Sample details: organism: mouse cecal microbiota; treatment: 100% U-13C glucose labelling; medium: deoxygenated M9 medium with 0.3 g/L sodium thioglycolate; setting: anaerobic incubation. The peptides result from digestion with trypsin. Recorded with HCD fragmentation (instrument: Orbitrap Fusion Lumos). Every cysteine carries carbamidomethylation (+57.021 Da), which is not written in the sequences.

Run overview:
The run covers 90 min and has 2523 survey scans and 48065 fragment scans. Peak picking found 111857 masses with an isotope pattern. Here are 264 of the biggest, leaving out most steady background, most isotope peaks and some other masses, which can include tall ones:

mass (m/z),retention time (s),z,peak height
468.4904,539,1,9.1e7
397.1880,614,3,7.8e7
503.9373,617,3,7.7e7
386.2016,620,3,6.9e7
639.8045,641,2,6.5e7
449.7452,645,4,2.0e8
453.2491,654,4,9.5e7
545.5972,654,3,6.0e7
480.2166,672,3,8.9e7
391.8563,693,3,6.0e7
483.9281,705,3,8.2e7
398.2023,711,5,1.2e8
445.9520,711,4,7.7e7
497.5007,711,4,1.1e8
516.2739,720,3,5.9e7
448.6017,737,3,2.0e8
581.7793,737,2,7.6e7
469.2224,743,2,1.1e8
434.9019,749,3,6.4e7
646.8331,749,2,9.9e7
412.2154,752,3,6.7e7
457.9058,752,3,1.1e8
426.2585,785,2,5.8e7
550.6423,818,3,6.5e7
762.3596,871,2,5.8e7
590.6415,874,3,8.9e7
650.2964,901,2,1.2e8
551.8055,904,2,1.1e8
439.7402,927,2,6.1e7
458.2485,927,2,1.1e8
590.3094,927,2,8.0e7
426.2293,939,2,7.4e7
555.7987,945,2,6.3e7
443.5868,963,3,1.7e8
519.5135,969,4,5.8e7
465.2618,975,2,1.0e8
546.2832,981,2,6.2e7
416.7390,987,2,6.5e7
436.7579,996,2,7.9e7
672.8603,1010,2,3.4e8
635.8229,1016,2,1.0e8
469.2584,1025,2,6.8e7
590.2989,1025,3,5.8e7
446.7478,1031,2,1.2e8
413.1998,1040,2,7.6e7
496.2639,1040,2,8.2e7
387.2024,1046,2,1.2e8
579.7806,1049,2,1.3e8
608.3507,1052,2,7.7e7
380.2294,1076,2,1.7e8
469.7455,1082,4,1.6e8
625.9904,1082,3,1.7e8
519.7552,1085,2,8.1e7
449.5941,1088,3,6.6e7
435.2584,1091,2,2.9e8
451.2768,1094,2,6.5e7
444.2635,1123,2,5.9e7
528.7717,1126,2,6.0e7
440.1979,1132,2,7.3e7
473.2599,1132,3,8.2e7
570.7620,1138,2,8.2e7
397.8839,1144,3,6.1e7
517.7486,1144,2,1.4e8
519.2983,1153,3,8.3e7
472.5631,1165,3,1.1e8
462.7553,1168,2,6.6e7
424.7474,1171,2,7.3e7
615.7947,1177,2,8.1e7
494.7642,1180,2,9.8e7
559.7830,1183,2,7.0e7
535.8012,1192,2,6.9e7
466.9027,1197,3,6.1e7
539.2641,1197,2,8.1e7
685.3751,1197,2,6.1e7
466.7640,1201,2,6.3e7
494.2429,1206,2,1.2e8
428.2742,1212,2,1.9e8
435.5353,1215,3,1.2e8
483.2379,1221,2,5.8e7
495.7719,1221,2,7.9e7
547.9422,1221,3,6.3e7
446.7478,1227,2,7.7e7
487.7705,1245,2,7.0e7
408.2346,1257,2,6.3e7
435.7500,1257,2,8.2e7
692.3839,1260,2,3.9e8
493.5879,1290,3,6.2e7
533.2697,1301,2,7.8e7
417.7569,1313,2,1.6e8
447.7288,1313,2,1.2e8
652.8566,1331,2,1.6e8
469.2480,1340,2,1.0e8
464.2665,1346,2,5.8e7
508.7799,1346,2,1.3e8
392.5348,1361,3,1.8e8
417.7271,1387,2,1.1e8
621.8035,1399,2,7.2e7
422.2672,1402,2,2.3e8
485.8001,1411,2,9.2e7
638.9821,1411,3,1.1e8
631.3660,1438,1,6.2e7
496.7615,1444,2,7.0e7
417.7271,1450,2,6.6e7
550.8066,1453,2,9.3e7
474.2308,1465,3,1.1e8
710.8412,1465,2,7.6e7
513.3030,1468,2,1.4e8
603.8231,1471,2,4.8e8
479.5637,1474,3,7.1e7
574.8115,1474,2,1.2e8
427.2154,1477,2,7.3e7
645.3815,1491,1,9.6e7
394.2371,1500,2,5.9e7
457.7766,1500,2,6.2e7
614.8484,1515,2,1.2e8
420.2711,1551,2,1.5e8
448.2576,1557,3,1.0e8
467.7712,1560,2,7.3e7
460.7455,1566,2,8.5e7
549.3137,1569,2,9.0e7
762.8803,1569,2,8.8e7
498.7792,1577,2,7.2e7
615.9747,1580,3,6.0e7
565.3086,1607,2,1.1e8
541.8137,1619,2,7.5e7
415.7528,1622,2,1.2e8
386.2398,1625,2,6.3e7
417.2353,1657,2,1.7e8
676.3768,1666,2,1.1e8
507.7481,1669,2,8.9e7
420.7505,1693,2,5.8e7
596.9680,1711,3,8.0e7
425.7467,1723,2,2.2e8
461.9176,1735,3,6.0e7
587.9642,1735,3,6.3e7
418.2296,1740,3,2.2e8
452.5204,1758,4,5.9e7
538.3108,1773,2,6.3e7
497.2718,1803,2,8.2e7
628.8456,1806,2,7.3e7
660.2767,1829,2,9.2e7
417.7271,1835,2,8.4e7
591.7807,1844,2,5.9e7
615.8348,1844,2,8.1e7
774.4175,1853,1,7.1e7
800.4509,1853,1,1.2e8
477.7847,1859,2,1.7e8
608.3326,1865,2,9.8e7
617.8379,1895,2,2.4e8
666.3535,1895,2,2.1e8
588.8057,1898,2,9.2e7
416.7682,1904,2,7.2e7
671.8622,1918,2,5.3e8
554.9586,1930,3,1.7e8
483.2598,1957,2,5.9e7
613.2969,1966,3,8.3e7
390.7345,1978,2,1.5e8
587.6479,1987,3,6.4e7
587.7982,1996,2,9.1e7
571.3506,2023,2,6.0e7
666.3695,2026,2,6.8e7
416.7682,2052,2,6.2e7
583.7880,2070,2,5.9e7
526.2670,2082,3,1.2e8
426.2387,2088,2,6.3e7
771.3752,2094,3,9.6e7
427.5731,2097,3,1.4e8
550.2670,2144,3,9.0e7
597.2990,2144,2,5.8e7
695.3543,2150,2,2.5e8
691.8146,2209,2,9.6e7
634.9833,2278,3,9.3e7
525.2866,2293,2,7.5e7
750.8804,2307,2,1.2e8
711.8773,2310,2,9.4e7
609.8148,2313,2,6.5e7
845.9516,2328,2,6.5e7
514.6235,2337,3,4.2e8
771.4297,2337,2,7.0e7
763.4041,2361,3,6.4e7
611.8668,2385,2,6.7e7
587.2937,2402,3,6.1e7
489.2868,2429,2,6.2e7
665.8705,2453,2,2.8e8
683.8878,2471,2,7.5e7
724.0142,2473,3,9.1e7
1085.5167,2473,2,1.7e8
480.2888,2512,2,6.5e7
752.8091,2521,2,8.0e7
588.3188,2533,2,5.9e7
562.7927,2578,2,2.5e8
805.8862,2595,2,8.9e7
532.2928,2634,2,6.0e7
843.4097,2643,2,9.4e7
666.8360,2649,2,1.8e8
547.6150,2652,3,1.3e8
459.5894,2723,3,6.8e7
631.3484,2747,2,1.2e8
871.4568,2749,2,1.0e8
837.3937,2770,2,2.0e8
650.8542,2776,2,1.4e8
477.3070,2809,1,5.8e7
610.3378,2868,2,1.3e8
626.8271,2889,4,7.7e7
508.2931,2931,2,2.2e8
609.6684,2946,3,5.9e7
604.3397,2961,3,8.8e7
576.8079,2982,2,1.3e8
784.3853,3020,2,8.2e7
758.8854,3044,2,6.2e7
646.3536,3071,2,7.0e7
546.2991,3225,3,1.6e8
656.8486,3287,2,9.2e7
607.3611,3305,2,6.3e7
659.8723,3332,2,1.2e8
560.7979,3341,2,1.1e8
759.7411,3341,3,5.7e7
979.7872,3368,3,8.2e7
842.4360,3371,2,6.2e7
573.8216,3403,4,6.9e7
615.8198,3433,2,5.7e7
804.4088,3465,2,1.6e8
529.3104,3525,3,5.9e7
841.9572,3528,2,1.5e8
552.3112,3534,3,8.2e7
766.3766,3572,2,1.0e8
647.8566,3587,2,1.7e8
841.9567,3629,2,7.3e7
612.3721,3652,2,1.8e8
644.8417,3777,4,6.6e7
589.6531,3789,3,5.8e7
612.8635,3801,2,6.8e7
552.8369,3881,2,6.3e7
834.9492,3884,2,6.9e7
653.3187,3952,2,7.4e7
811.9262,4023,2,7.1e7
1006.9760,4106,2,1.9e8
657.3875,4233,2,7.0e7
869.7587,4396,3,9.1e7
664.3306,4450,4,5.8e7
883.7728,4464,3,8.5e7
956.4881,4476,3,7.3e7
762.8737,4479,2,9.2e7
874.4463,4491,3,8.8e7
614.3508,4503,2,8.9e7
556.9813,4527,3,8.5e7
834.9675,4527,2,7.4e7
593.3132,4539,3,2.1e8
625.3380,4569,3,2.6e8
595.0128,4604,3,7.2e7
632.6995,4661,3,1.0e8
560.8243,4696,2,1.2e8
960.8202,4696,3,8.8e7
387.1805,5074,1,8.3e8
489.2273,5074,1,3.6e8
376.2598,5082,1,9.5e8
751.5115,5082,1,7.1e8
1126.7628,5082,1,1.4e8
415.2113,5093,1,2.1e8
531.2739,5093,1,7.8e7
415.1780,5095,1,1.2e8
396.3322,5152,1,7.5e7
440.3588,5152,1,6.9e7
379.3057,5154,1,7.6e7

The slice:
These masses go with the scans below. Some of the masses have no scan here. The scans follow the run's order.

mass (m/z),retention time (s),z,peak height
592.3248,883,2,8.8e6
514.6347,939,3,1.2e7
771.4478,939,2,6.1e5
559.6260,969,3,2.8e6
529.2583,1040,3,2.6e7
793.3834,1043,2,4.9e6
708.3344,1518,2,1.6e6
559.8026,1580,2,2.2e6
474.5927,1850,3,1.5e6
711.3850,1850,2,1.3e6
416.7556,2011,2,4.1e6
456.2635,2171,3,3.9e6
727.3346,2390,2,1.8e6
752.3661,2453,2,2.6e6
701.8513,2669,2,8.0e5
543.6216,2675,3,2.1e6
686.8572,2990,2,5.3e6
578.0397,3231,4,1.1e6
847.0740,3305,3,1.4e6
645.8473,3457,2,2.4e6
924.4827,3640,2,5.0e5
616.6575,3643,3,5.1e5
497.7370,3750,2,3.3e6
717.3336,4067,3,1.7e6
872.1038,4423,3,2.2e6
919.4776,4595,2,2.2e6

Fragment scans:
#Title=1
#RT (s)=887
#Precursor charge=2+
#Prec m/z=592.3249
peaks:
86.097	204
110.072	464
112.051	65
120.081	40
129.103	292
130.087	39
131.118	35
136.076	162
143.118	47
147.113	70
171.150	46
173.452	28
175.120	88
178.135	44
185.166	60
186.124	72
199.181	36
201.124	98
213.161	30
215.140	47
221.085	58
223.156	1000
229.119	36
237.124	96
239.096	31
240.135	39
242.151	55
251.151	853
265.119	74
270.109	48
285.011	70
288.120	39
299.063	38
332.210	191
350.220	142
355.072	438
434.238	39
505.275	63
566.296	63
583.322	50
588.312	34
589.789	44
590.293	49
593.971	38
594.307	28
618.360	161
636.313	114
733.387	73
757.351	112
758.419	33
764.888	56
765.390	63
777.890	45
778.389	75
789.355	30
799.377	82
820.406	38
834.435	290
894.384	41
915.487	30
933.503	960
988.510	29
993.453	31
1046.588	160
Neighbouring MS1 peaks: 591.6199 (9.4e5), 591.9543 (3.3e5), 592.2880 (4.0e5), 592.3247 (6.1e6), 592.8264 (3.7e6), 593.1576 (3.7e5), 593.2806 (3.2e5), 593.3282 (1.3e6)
Assignments: 175.120 y1+, 434.238 y4+, 505.275 y5+, 618.360 y6+, 733.387 y7+, 834.435 y8+, 933.503 y9+, 1046.588 y10+, 251.151 b2+, 350.220 b3+, 566.296 b5+, 915.487 y9-H2O+, 332.210 b3-H2O+, 223.156 a2+, 583.322 precursor-H2O++, 185.166 int(IV-CO), 201.124 int(VT), 213.161 int(IV), 229.119 int(DI), 242.151 int(IAG), 86.097 imm. L/I, 110.072 imm. H
Likeliest peptide: HIVTDIAGTTR
Probability correct: 99%
Could also be: none

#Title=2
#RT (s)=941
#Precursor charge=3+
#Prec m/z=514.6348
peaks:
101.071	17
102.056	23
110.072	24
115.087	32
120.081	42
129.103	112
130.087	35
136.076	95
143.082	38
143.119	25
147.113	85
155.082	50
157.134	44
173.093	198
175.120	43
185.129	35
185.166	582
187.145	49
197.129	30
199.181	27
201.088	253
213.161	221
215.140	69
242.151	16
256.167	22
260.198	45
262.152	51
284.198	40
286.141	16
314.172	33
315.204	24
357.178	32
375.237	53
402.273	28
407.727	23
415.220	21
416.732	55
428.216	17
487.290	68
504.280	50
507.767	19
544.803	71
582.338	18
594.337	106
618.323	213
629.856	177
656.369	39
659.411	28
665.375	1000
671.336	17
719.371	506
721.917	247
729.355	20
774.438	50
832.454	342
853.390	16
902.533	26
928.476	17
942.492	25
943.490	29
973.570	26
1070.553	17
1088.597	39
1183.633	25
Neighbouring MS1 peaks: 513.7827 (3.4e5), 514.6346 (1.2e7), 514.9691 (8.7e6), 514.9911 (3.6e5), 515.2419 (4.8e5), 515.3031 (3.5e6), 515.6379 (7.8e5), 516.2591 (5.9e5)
Assignments: 147.113 y1+, 260.198 y2+, 402.273 y4+, 659.411 y6+, 774.438 y7+, 902.533 y8+, 973.570 y9+, 487.290 y9++, 1088.597 y10+, 544.803 y10++, 594.337 y11++, 629.856 y12++, 665.375 y13++, 721.917 y14++, 213.161 b2+, 284.198 b3+, 129.103 y1-H2O+, 130.087 y1-NH3+, 656.369 y13-H2O++, 185.166 a2+, 115.087 int(AA-CO), 143.082 int(AA), 157.134 int(LA-CO), 173.093 int(EA-CO), 185.129 int(LA), 201.088 int(EA), 242.151 int(AAV), 256.167 int(LAA), 286.141 int(AVD), 357.178 int(AAVD), 102.056 imm. E
Likeliest peptide: VLAAVDAKDKEAALK
Probability correct: 99%
Could also be: none

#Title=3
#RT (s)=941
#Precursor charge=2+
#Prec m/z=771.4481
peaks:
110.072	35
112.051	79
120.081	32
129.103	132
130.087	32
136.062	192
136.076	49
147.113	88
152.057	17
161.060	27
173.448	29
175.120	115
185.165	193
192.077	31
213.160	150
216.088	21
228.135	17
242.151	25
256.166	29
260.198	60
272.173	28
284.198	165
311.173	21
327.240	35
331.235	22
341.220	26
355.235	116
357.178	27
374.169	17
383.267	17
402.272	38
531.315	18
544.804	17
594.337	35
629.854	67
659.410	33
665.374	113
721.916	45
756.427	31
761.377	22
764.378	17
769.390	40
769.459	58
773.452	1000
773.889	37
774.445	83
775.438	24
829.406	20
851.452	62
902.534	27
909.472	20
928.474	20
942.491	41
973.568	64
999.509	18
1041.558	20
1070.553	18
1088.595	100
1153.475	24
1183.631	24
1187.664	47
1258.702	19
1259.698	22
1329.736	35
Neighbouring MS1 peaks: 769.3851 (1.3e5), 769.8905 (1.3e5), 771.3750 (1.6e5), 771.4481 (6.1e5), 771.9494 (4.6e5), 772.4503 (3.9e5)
Same neutral mass as scan 2, in a different charge state and at about the same time. Recurring here: scan 2's y8+, y9+, y10+, y10++, y11++, y12++, y13++ and y14++.
Assignments: 147.113 y1+, 260.198 y2+, 331.235 y3+, 402.272 y4+, 531.315 y5+, 659.410 y6+, 774.445 y7+, 902.534 y8+, 973.568 y9+, 1088.595 y10+, 544.804 y10++, 1187.664 y11+, 594.337 y11++, 1258.702 y12+, 629.854 y12++, 1329.736 y13+, 665.374 y13++, 721.916 y14++, 213.160 b2+, 284.198 b3+, 355.235 b4+, 129.103 y1-H2O+, 130.087 y1-NH3+, 756.427 y7-H2O+, 185.165 a2+, 327.240 a4+, 242.151 int(AAV), 256.166 int(LAA), 357.178 int(AAVD), 1259.698 y12+ 13C
Likeliest peptide: VLAAVDAKDKEAALK
Probability correct: 99%
Could also be: none

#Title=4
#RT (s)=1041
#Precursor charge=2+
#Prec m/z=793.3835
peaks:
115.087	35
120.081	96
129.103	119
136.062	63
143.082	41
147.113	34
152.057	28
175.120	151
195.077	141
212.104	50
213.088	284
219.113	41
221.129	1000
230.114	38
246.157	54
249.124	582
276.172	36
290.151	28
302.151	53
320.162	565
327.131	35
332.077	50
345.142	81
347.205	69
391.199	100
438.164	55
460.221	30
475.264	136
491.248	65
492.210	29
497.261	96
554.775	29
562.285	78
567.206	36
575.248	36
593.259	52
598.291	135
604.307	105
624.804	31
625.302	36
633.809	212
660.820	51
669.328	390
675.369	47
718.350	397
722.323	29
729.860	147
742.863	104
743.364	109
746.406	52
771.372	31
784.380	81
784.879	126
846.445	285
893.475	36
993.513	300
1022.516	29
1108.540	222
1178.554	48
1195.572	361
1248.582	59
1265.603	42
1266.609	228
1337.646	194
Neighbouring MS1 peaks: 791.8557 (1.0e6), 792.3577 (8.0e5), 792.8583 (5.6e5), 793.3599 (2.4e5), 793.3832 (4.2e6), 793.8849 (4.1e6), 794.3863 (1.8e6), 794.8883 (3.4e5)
Assignments: 175.120 y1+, 246.157 y2+, 347.205 y3+, 475.264 y4+, 604.307 y5+, 718.350 y6+, 846.445 y7+, 993.513 y8+, 497.261 y8++, 1108.540 y9+, 554.775 y9++, 1195.572 y10+, 598.291 y10++, 1266.609 y11+, 633.809 y11++, 1337.646 y12+, 669.328 y12++, 742.863 y13++, 249.124 b2+, 320.162 b3+, 391.199 b4+, 593.259 b6+, 1178.554 y10-NH3+, 624.804 y11-H2O++, 625.302 y11-NH3++, 660.820 y12-NH3++, 302.151 b3-H2O+, 460.221 b5-H2O+, 575.248 b6-H2O+, 722.323 b7-H2O+, 221.129 a2+, 784.380 precursor-H2O++, 784.879 precursor-NH3++, 115.087 int(AA-CO), 143.082 int(AA), 212.104 int(QT-H2O), 219.113 int(FA), 230.114 int(QT), 276.172 int(FK), 290.151 int(FAA), 345.142 int(AASD), 120.081 imm. F, 743.364 y13++ 13C
Likeliest peptide: TFAASDFKNEQTAR
Probability correct: 99%
Could also be: none

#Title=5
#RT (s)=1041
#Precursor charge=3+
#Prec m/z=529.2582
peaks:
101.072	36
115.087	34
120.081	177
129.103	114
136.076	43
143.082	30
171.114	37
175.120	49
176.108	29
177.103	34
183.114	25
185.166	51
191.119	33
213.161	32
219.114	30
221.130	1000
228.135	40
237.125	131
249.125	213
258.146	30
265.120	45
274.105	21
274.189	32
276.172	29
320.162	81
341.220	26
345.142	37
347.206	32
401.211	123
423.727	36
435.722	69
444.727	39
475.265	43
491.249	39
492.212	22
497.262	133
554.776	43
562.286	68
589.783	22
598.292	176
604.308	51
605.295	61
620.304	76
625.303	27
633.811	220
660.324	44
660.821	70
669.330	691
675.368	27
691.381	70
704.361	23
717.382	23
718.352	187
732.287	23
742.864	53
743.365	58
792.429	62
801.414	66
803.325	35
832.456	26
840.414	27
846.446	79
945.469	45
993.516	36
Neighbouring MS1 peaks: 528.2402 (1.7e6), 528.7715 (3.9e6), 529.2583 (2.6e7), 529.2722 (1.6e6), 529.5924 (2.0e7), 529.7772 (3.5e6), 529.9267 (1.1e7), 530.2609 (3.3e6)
Same neutral mass as scan 4, in a different charge state and at about the same time. Recurring here: that scan's y7+, y8+, y8++, y9++, y10++, y11++, y12++ and y13++.
Assignments: 175.120 y1+, 347.206 y3+, 475.265 y4+, 604.308 y5+, 718.352 y6+, 846.446 y7+, 423.727 y7++, 993.516 y8+, 497.262 y8++, 554.776 y9++, 598.292 y10++, 633.811 y11++, 669.330 y12++, 742.864 y13++, 249.125 b2+, 320.162 b3+, 589.783 y10-NH3++, 625.303 y11-NH3++, 660.324 y12-H2O++, 660.821 y12-NH3++, 221.130 a2+, 115.087 int(AA-CO), 143.082 int(AA), 191.119 int(FA-CO), 219.114 int(FA), 274.105 int(ASD), 276.172 int(FK), 345.142 int(AASD), 101.072 imm. Q, 120.081 imm. F, 743.365 y13++ 13C
Likeliest peptide: TFAASDFKNEQTAR
Probability correct: 99%
Could also be: none
Probable second peptide in the scan: IGSPVSDEVR/2 at m/z 529.78, with 171.114 b2+, 258.146 b3+, 274.189 y2+, 605.295 y5+, 704.361 y6+, 801.414 y7+, 945.469 y9+

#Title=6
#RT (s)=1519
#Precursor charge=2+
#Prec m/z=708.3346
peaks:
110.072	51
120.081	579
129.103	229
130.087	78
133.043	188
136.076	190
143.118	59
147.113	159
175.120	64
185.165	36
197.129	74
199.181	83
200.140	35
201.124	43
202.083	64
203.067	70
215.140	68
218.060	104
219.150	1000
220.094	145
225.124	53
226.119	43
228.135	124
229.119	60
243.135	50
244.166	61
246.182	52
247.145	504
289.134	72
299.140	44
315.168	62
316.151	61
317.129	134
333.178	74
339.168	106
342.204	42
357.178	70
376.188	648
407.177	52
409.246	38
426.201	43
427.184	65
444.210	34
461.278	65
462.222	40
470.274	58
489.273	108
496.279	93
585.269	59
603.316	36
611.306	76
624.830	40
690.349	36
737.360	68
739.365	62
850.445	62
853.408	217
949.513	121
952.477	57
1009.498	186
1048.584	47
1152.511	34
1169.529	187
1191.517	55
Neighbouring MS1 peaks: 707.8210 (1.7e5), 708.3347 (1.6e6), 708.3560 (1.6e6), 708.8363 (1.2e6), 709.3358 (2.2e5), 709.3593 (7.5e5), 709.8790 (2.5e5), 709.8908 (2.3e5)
Assignments: 147.113 y1+, 246.182 y2+, 409.246 y3+, 496.279 y4+, 611.306 y5+, 739.365 y6+, 853.408 y7+, 952.477 y8+, 1009.498 y9+, 1169.529 y10+, 585.269 y10++, 247.145 b2+, 407.177 b3+, 129.103 y1-H2O+, 130.087 y1-NH3+, 1152.511 y10-NH3+, 219.150 a2+, 203.067 int(DS), 218.060 int(CG), 317.129 int(VCG), 120.081 imm. F, 133.043 imm. C(cam), 136.076 imm. Y
Likeliest peptide: FVCGVNQDSYVK
Probability correct: 99%
Could also be: none

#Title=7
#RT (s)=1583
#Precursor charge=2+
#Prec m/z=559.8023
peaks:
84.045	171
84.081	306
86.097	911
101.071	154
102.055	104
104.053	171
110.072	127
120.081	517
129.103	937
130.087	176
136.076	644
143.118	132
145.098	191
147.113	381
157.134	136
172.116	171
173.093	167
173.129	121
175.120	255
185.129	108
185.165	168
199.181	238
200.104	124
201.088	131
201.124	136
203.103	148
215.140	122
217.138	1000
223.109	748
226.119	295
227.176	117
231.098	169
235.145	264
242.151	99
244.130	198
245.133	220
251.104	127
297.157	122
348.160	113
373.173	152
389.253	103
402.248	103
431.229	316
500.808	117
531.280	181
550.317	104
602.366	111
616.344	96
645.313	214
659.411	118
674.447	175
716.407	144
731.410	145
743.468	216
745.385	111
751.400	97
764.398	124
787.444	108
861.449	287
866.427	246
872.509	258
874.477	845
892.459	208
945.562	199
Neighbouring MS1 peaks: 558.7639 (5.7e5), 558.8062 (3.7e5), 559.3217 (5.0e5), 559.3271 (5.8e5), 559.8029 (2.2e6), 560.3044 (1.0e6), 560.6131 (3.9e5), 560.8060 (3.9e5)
Assignments: 175.120 y1+, 389.253 y3+, 602.366 y5+, 716.407 y6+, 787.444 y7+, 874.477 y8+, 245.133 b2+, 217.138 a2+, 86.097 imm. L/I, 104.053 imm. M
Likeliest peptide: MISANNVTLR
Probability correct: 99%
Could also be: none

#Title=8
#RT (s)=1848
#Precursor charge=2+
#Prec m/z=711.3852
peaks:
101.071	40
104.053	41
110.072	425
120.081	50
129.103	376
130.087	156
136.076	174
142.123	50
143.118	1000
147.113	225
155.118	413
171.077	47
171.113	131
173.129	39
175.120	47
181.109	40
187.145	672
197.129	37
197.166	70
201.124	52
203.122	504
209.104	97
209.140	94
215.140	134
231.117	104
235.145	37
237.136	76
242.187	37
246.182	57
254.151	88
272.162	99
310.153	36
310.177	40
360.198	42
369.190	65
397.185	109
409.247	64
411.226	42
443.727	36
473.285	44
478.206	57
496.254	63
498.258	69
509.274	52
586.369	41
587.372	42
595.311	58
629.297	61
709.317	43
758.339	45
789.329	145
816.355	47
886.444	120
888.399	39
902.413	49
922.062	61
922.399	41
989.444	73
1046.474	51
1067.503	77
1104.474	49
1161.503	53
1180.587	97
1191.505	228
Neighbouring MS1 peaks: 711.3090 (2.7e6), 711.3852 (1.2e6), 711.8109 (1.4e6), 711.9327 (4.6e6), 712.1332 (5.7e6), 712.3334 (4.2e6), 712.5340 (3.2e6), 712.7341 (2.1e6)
Assignments: 147.113 y1+, 509.274 y5+, 1067.503 y10+, 1180.587 y11+, 242.187 b2+, 129.103 y1-H2O+, 130.087 y1-NH3+, 201.124 y2-NH3+, 101.071 imm. Q, 120.081 imm. F
Likeliest peptide: KILSDIQDGSFAK
Probability correct: 90%
Could also be: none
Probable second peptide in the scan: VMSDSICMSTYK/2 at m/z 711.31, with 231.117 b2+, 310.177 y2+, 411.226 y3+, 498.258 y4+, 629.297 y5+, 789.329 y6+, 902.413 y7+, 989.444 y8+, 1104.474 y9+, 1191.505 y10+

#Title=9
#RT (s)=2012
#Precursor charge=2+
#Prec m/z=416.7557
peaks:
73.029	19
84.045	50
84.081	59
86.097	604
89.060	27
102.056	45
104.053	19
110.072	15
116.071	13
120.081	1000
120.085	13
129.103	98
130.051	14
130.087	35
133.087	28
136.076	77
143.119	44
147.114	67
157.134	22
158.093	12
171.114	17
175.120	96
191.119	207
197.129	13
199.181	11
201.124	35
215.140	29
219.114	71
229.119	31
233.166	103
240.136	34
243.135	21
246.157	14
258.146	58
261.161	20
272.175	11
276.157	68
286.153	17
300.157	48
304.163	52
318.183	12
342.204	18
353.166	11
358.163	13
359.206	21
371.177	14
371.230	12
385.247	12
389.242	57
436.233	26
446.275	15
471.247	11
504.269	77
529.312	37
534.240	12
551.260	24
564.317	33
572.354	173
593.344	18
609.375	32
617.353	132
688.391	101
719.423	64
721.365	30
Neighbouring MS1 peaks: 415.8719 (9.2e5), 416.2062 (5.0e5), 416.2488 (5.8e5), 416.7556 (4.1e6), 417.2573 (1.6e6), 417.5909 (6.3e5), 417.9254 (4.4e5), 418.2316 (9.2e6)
Assignments: 175.120 y1+, 572.354 y5+, 719.423 y6+, 261.161 b2+, 318.183 b3+, 158.093 y1-NH3+, 286.153 y2-NH3+, 233.166 a2+, 84.045 imm. Q-NH3, 86.097 imm. L/I, 120.081 imm. F
Likeliest peptide: IFGVLQR
Probability correct: 75%
Could also be: none

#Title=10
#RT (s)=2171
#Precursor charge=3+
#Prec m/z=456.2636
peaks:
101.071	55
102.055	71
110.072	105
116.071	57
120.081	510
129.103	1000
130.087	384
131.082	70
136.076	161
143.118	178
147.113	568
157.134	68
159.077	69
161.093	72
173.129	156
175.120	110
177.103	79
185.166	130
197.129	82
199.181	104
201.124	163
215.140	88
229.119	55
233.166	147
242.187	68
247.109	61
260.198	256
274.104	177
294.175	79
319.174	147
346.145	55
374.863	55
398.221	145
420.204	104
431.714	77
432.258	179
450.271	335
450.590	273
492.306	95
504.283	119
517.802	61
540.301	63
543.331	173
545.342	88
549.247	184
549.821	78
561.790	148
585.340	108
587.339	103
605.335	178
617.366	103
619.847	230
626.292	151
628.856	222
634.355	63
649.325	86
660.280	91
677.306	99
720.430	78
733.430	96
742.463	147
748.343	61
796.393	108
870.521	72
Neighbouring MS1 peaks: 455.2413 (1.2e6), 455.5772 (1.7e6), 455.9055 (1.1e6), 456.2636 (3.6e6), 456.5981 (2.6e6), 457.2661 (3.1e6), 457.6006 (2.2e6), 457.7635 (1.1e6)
Assignments: 147.113 y1+, 260.198 y2+, 605.335 y5+, 733.430 y6+, 517.802 y9++, 619.847 y11++, 634.355 b6+, 129.103 y1-H2O+, 130.087 y1-NH3+, 242.187 y2-H2O+, 450.590 precursor-NH3+++, 346.145 int(DMV), 120.081 imm. F
Likeliest peptide: KGFTSLKDMVLK
Probability correct: 99%
Could also be: none

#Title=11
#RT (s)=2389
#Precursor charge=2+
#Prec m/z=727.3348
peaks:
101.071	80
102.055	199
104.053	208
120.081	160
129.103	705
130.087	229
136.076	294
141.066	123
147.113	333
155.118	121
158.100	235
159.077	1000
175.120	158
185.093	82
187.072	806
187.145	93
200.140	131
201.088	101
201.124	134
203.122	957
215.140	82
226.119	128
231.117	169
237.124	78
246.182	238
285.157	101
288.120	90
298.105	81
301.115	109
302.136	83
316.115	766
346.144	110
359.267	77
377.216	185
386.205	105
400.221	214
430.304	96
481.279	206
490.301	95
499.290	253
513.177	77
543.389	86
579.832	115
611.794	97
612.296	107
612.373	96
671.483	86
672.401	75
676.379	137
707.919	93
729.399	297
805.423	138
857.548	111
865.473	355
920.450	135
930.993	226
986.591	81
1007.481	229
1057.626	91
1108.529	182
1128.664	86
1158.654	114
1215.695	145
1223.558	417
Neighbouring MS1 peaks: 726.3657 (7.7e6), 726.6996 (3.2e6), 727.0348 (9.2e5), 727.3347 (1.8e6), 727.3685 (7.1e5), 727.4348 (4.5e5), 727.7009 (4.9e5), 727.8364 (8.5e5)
Assignments: 175.120 y1+, 377.216 y3+, 490.301 y4+, 676.379 y5+, 805.423 y6+, 920.450 y7+, 1007.481 y8+, 1108.529 y9+, 1223.558 y10+, 231.117 b2+, 346.144 b3+, 203.122 a2+, 102.055 imm. E, 104.053 imm. M
Likeliest peptide: MVDTSDEWITTR
Probability correct: 99%
Could also be: none
Probable second peptide in the scan: DAEMGEEAKSAAEADKLAIVK/3 at m/z 726.03, with 147.113 y1+, 187.072 b2+, 246.182 y2+, 316.115 b3+, 359.267 y3+, 430.304 y4+, 543.389 y5+, 671.483 y6+, 857.548 y8+, 986.591 y9+, 1057.626 y10+, 1128.664 y11+, 1215.695 y12+

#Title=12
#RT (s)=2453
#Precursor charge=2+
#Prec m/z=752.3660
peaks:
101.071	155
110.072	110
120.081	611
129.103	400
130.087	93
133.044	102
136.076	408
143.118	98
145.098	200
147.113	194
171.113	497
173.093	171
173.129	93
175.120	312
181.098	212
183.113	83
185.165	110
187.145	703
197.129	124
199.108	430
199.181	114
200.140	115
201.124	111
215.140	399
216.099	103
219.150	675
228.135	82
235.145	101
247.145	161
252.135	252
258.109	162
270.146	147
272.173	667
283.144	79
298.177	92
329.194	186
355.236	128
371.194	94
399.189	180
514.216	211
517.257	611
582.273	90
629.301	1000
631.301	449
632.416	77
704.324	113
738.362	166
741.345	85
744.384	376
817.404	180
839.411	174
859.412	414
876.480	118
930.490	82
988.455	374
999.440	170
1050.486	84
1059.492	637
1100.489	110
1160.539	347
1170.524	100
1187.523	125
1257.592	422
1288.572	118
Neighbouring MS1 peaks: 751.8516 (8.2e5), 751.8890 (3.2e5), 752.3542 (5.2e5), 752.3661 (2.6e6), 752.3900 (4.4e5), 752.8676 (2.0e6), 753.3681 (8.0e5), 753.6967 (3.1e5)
Assignments: 175.120 y1+, 517.257 y4+, 631.301 y5+, 744.384 y6+, 859.412 y7+, 988.455 y8+, 1059.492 y9+, 1160.539 y10+, 1257.592 y11+, 629.301 y11++, 247.145 b2+, 219.150 a2+, 145.098 int(TA-CO), 171.113 int(PT-CO), 173.093 int(TA), 181.098 int(PT-H2O), 197.129 int(VP), 199.108 int(PT), 200.140 int(LN-CO), 228.135 int(LN), 252.135 int(PTA-H2O), 270.146 int(PTA), 298.177 int(VPT), 399.189 int(PTAE), 514.216 int(PTAED), 120.081 imm. F
Likeliest peptide: FVPTAEDLNPNMR
Probability correct: 99%
Could also be: none

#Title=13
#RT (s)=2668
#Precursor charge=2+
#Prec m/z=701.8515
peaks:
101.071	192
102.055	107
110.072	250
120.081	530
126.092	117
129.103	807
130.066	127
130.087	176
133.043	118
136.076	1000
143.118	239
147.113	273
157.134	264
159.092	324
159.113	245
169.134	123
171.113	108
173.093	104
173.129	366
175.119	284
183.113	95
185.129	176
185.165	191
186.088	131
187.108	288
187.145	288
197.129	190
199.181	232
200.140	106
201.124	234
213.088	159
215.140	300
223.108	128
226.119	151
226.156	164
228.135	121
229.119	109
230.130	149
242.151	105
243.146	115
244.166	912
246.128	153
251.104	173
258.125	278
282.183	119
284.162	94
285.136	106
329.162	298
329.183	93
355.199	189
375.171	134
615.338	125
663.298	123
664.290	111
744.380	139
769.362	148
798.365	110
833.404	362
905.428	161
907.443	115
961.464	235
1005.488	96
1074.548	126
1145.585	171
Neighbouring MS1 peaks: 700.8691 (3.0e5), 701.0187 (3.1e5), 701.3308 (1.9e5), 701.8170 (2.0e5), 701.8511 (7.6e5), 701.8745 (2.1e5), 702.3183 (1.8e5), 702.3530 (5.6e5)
Assignments: 175.119 y1+, 663.298 y5+, 833.404 y7+, 961.464 y8+, 1074.548 y9+, 1145.585 y10+, 258.125 b2+, 329.162 b3+, 230.130 a2+, 101.071 imm. Q, 102.055 imm. E, 159.092 imm. W
Likeliest peptide: WAALQGISE(me)EER
Probability correct: 30%
Could also be: WAALQGISEE(me)ER 30%; WAALQGISEEE(me)R 30%
The doubt is over which residue is modified.

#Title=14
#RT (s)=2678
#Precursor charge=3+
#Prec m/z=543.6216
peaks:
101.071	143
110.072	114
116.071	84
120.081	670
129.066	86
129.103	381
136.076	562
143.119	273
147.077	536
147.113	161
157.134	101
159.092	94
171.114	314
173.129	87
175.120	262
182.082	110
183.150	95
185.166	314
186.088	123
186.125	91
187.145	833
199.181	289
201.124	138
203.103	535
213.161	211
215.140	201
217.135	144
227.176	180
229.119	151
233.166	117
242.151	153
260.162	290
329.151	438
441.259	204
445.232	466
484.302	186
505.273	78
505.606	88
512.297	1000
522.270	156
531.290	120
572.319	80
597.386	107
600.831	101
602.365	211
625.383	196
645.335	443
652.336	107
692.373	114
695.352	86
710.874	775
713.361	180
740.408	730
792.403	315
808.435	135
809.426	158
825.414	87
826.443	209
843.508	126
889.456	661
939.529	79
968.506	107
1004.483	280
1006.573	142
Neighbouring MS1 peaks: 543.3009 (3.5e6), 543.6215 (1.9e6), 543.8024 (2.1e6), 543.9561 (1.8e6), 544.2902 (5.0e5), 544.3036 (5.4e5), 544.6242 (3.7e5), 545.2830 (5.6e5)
Assignments: 175.120 y1+, 531.290 y4+, 645.335 y5+, 792.403 y6+, 889.456 y7+, 445.232 y7++, 1004.483 y8+, 441.259 b4+, 512.297 b5+, 625.383 b6+, 740.408 b7+, 484.302 a5+, 597.386 a6+, 120.081 imm. F
Likeliest peptide: RLGNAIDPFNNLER
Probability correct: 99%
Could also be: none

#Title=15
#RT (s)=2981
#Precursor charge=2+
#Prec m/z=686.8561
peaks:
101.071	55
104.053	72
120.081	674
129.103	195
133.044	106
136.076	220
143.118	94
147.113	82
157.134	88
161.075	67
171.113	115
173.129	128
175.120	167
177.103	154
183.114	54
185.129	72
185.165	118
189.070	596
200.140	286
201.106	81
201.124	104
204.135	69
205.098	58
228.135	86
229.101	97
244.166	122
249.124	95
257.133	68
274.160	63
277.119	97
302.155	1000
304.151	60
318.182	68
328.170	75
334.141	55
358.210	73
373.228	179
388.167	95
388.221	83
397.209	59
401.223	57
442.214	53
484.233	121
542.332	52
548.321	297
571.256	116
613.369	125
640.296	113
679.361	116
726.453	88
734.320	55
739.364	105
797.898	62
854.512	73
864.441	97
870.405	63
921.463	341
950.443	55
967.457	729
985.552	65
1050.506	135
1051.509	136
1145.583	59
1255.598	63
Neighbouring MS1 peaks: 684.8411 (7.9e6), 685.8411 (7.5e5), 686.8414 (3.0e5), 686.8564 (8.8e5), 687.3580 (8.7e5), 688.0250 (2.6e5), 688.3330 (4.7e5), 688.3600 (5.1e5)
Assignments: 147.113 y1+, 244.166 y2+, 358.210 y3+, 542.332 y5+, 613.369 y6+, 726.453 y7+, 854.512 y8+, 985.552 y9+, 1145.583 y10+, 228.135 b2+, 388.167 b3+, 129.103 y1-H2O+, 200.140 a2+, 101.071 imm. Q, 104.053 imm. M, 133.044 imm. C(cam)
Likeliest peptide: NLCMQIAALNPK
Probability correct: 90%
Could also be: none

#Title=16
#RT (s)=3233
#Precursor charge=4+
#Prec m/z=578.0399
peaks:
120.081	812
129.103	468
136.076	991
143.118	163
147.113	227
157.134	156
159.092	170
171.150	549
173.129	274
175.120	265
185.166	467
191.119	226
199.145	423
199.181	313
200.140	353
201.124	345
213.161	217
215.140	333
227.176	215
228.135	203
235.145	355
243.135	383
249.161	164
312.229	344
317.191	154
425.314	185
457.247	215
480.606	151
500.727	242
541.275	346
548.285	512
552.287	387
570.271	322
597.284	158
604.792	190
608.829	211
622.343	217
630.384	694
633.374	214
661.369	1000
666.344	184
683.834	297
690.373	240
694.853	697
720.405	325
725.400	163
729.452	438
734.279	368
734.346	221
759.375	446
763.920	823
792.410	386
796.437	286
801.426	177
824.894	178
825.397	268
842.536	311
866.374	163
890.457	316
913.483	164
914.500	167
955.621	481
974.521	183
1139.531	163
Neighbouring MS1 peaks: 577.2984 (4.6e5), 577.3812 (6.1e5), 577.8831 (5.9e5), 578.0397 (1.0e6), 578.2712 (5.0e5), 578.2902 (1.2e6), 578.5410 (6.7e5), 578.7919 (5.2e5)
Assignments: 175.120 y1+, 690.373 y5+, 974.521 y8+, 552.287 y9++, 608.829 y10++, 666.344 y11++, 694.853 y12++, 759.375 y13++, 824.894 y14++, 548.285 b4+, 661.369 b5+, 792.410 b6+, 633.374 a5+, 136.076 imm. Y, 825.397 y14++ 13C
Likeliest peptide: IRDYIMEGDIENAVNLCKR
Probability correct: 99%
Could also be: none

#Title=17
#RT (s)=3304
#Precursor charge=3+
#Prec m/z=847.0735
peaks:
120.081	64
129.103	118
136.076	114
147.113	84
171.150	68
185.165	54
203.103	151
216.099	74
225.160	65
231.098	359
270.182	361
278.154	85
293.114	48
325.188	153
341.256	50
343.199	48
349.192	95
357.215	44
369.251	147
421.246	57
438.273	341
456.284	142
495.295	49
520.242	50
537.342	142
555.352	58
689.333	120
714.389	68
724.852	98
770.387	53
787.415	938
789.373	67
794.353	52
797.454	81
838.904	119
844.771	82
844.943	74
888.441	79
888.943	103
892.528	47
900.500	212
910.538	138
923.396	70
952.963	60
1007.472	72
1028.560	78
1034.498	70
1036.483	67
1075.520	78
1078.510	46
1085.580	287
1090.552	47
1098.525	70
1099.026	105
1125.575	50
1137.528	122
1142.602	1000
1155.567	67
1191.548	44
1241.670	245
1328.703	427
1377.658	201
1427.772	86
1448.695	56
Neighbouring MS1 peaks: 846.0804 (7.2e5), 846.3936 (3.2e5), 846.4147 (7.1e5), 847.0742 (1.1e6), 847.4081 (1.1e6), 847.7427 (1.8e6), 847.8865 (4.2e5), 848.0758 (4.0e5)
Assignments: 147.113 y1+, 1007.472 y8+, 1078.510 y9+, 1377.658 y12+, 689.333 y12++, 1448.695 y13+, 724.852 y13++, 789.373 y14++, 838.904 y15++, 888.441 y16++, 952.963 y17++, 1034.498 y18++, 1098.525 y20++, 231.098 b2+, 129.103 y1-H2O+, 203.103 a2+, 120.081 imm. F, 136.076 imm. Y, 888.943 y16++ 13C, 1099.026 y20++ 13C
Likeliest peptide: TEIGAYEVVEAPTTAAYNHFNNK
Probability correct: 99%
Could also be: none

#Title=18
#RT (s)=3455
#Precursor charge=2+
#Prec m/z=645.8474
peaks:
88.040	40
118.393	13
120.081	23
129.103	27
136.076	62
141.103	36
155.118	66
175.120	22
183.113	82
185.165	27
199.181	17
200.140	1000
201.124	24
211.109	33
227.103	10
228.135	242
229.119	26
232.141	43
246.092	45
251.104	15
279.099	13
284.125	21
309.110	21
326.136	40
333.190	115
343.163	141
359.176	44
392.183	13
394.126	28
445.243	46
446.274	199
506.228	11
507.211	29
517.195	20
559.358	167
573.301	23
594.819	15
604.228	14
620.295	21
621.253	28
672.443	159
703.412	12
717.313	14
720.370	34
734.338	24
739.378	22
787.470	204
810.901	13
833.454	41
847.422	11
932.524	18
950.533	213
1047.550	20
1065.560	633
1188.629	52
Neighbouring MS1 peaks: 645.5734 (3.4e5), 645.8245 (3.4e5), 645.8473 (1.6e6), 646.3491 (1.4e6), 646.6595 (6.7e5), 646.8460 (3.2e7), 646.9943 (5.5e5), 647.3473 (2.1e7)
Assignments: 445.243 y5+, 573.301 y7+, 720.370 y8+, 833.454 y9+, 932.524 y10+, 246.092 b2+, 359.176 b3+, 129.103 y1-H2O+, 120.081 imm. F
Likeliest peptide: MNLVLFGAPGSGK
Probability correct: 90%
Could also be: none
Probable second peptide in the scan: NIDYDLIITGR/2 at m/z 646.85, with 175.120 y1+, 228.135 b2+, 232.141 y2+, 333.190 y3+, 343.163 b3+, 446.274 y4+, 506.228 b4+, 559.358 y5+, 621.253 b5+, 672.443 y6+, 734.338 b6+, 787.470 y7+, 847.422 b7+, 950.533 y8+, 1065.560 y9+

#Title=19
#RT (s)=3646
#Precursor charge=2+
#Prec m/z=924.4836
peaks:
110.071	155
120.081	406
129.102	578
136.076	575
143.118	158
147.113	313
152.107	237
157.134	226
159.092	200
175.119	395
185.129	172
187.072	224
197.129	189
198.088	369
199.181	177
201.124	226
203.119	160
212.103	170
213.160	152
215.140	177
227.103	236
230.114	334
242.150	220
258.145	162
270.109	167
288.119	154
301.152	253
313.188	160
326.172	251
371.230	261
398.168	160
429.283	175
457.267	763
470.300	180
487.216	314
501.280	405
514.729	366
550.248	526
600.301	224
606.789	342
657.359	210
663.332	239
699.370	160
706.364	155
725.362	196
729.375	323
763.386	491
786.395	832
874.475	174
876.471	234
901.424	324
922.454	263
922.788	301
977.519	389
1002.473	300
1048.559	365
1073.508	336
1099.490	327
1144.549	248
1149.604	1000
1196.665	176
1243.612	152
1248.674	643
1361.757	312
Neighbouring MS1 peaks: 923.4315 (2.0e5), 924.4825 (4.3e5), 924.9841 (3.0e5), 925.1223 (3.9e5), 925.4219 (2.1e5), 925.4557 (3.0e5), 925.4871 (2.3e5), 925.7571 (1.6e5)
Assignments: 147.113 y1+, 706.364 y6+, 763.386 y7+, 876.471 y8+, 977.519 y9+, 1048.559 y10+, 1149.604 y11+, 1248.674 y12+, 1361.757 y13+, 187.072 b2+, 288.119 b3+, 487.216 b5+, 600.301 b6+, 699.370 b7+, 129.102 y1-H2O+, 258.145 y2-H2O+, 270.109 b3-H2O+, 398.168 b4-H2O+, 301.152 int(TQA), 313.188 int(QAL)
Likeliest peptide: GETQALVTATLGTTLDEK
Probability correct: 99%
Could also be: none

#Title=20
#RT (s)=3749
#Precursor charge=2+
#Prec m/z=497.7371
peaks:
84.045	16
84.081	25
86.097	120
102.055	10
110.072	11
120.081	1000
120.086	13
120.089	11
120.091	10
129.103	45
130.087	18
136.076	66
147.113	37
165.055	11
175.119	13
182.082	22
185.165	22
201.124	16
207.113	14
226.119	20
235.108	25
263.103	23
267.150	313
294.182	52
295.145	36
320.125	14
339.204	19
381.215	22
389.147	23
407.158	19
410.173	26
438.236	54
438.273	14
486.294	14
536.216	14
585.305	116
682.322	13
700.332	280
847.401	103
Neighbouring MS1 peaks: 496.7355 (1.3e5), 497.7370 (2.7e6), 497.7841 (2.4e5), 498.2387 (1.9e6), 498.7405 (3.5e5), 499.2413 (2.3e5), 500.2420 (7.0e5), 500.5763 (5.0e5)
Assignments: 147.113 y1+, 294.182 y2+, 381.215 y3+, 438.236 y4+, 585.305 y5+, 700.332 y6+, 847.401 y7+, 295.145 b2+, 410.173 b3+, 129.103 y1-H2O+, 130.087 y1-NH3+, 682.322 y6-H2O+, 267.150 a2+, 207.113 int(SF-CO), 235.108 int(SF), 263.103 int(FD), 320.125 int(DFG), 407.158 int(DFGS), 84.081 imm. K-NH3, 120.081 imm. F
Likeliest peptide: FFDFGSFK
Probability correct: 99%
Could also be: none

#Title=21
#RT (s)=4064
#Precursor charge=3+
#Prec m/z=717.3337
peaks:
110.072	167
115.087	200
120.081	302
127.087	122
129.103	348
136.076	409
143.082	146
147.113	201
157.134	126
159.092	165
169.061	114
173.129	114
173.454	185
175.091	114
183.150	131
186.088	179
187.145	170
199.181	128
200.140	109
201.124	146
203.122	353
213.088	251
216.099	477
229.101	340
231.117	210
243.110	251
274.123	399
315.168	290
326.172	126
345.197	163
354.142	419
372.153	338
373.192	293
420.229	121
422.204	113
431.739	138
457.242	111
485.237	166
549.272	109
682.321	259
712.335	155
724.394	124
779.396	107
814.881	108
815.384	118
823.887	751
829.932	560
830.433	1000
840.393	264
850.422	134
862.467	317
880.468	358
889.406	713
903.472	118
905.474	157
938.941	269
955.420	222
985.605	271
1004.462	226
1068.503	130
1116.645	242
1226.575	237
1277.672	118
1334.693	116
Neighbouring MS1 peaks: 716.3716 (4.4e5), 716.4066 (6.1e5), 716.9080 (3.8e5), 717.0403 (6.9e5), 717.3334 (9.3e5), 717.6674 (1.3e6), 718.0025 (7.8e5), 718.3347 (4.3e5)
Assignments: 147.113 y1+, 420.229 y3+, 549.272 y4+, 712.335 y5+, 840.393 y7+, 955.420 y8+, 1068.503 y9+, 1226.575 y11+, 682.321 y12++, 823.887 y14++, 889.406 y15++, 938.941 y16++, 1004.462 y17++, 143.082 b2+, 274.123 b3+, 373.192 b4+, 129.103 y1-H2O+, 814.881 y14-H2O++, 115.087 a2+, 345.197 a4+, 110.072 imm. H, 136.076 imm. Y, 159.092 imm. W, 815.384 y14-H2O++ 13C
Likeliest peptide: AAMVMPWHSALDGAYECLK
Probability correct: 99%
Could also be: none

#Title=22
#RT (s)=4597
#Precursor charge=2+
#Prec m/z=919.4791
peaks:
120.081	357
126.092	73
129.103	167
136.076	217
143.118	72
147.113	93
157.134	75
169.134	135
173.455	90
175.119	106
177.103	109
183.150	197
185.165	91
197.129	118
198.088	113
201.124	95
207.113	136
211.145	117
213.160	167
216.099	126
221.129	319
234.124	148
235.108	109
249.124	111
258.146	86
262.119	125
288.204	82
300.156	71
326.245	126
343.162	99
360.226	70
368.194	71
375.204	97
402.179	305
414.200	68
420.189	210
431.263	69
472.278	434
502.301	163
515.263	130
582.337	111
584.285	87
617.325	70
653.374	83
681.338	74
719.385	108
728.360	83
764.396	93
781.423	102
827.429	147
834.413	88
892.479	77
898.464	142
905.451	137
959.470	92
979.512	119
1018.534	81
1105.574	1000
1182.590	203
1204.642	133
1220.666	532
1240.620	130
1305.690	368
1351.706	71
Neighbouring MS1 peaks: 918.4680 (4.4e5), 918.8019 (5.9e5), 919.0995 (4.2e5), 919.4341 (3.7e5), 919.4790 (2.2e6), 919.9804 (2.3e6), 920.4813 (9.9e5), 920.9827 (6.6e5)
Assignments: 147.113 y1+, 360.226 y4+, 431.263 y5+, 502.301 y6+, 617.325 y7+, 764.396 y8+, 1105.574 y11+, 1204.642 y12+, 1305.690 y13+, 420.189 b4+, 129.103 y1-H2O+, 402.179 b4-H2O+, 515.263 b5-H2O+, 177.103 a2+, 120.081 imm. F
Likeliest peptide: GFNTITVPMLFDAAGGVK
Probability correct: 99%
Could also be: none

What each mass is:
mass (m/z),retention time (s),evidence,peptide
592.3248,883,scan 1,HIVTDIAGTTR
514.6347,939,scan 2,VLAAVDAKDKEAALK
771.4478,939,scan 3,VLAAVDAKDKEAALK
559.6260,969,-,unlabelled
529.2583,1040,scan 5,TFAASDFKNEQTAR
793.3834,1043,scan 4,TFAASDFKNEQTAR
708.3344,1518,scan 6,FVCGVNQDSYVK
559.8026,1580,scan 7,MISANNVTLR
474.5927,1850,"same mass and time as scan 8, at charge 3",KILSDIQDGSFAK
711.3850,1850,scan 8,KILSDIQDGSFAK
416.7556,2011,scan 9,IFGVLQR (uncertain)
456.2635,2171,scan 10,KGFTSLKDMVLK
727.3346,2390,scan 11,MVDTSDEWITTR
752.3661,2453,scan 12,FVPTAEDLNPNMR
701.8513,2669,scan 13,WAALQGISE(me)EER (site uncertain)
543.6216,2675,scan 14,RLGNAIDPFNNLER
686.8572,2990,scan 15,NLCMQIAALNPK
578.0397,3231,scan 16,IRDYIMEGDIENAVNLCKR
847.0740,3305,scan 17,TEIGAYEVVEAPTTAAYNHFNNK
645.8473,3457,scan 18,MNLVLFGAPGSGK
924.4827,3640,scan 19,GETQALVTATLGTTLDEK
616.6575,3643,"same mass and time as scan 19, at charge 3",GETQALVTATLGTTLDEK
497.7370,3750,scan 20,FFDFGSFK
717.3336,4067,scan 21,AAMVMPWHSALDGAYECLK
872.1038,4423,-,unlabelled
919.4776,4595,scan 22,GFNTITVPMLFDAAGGVK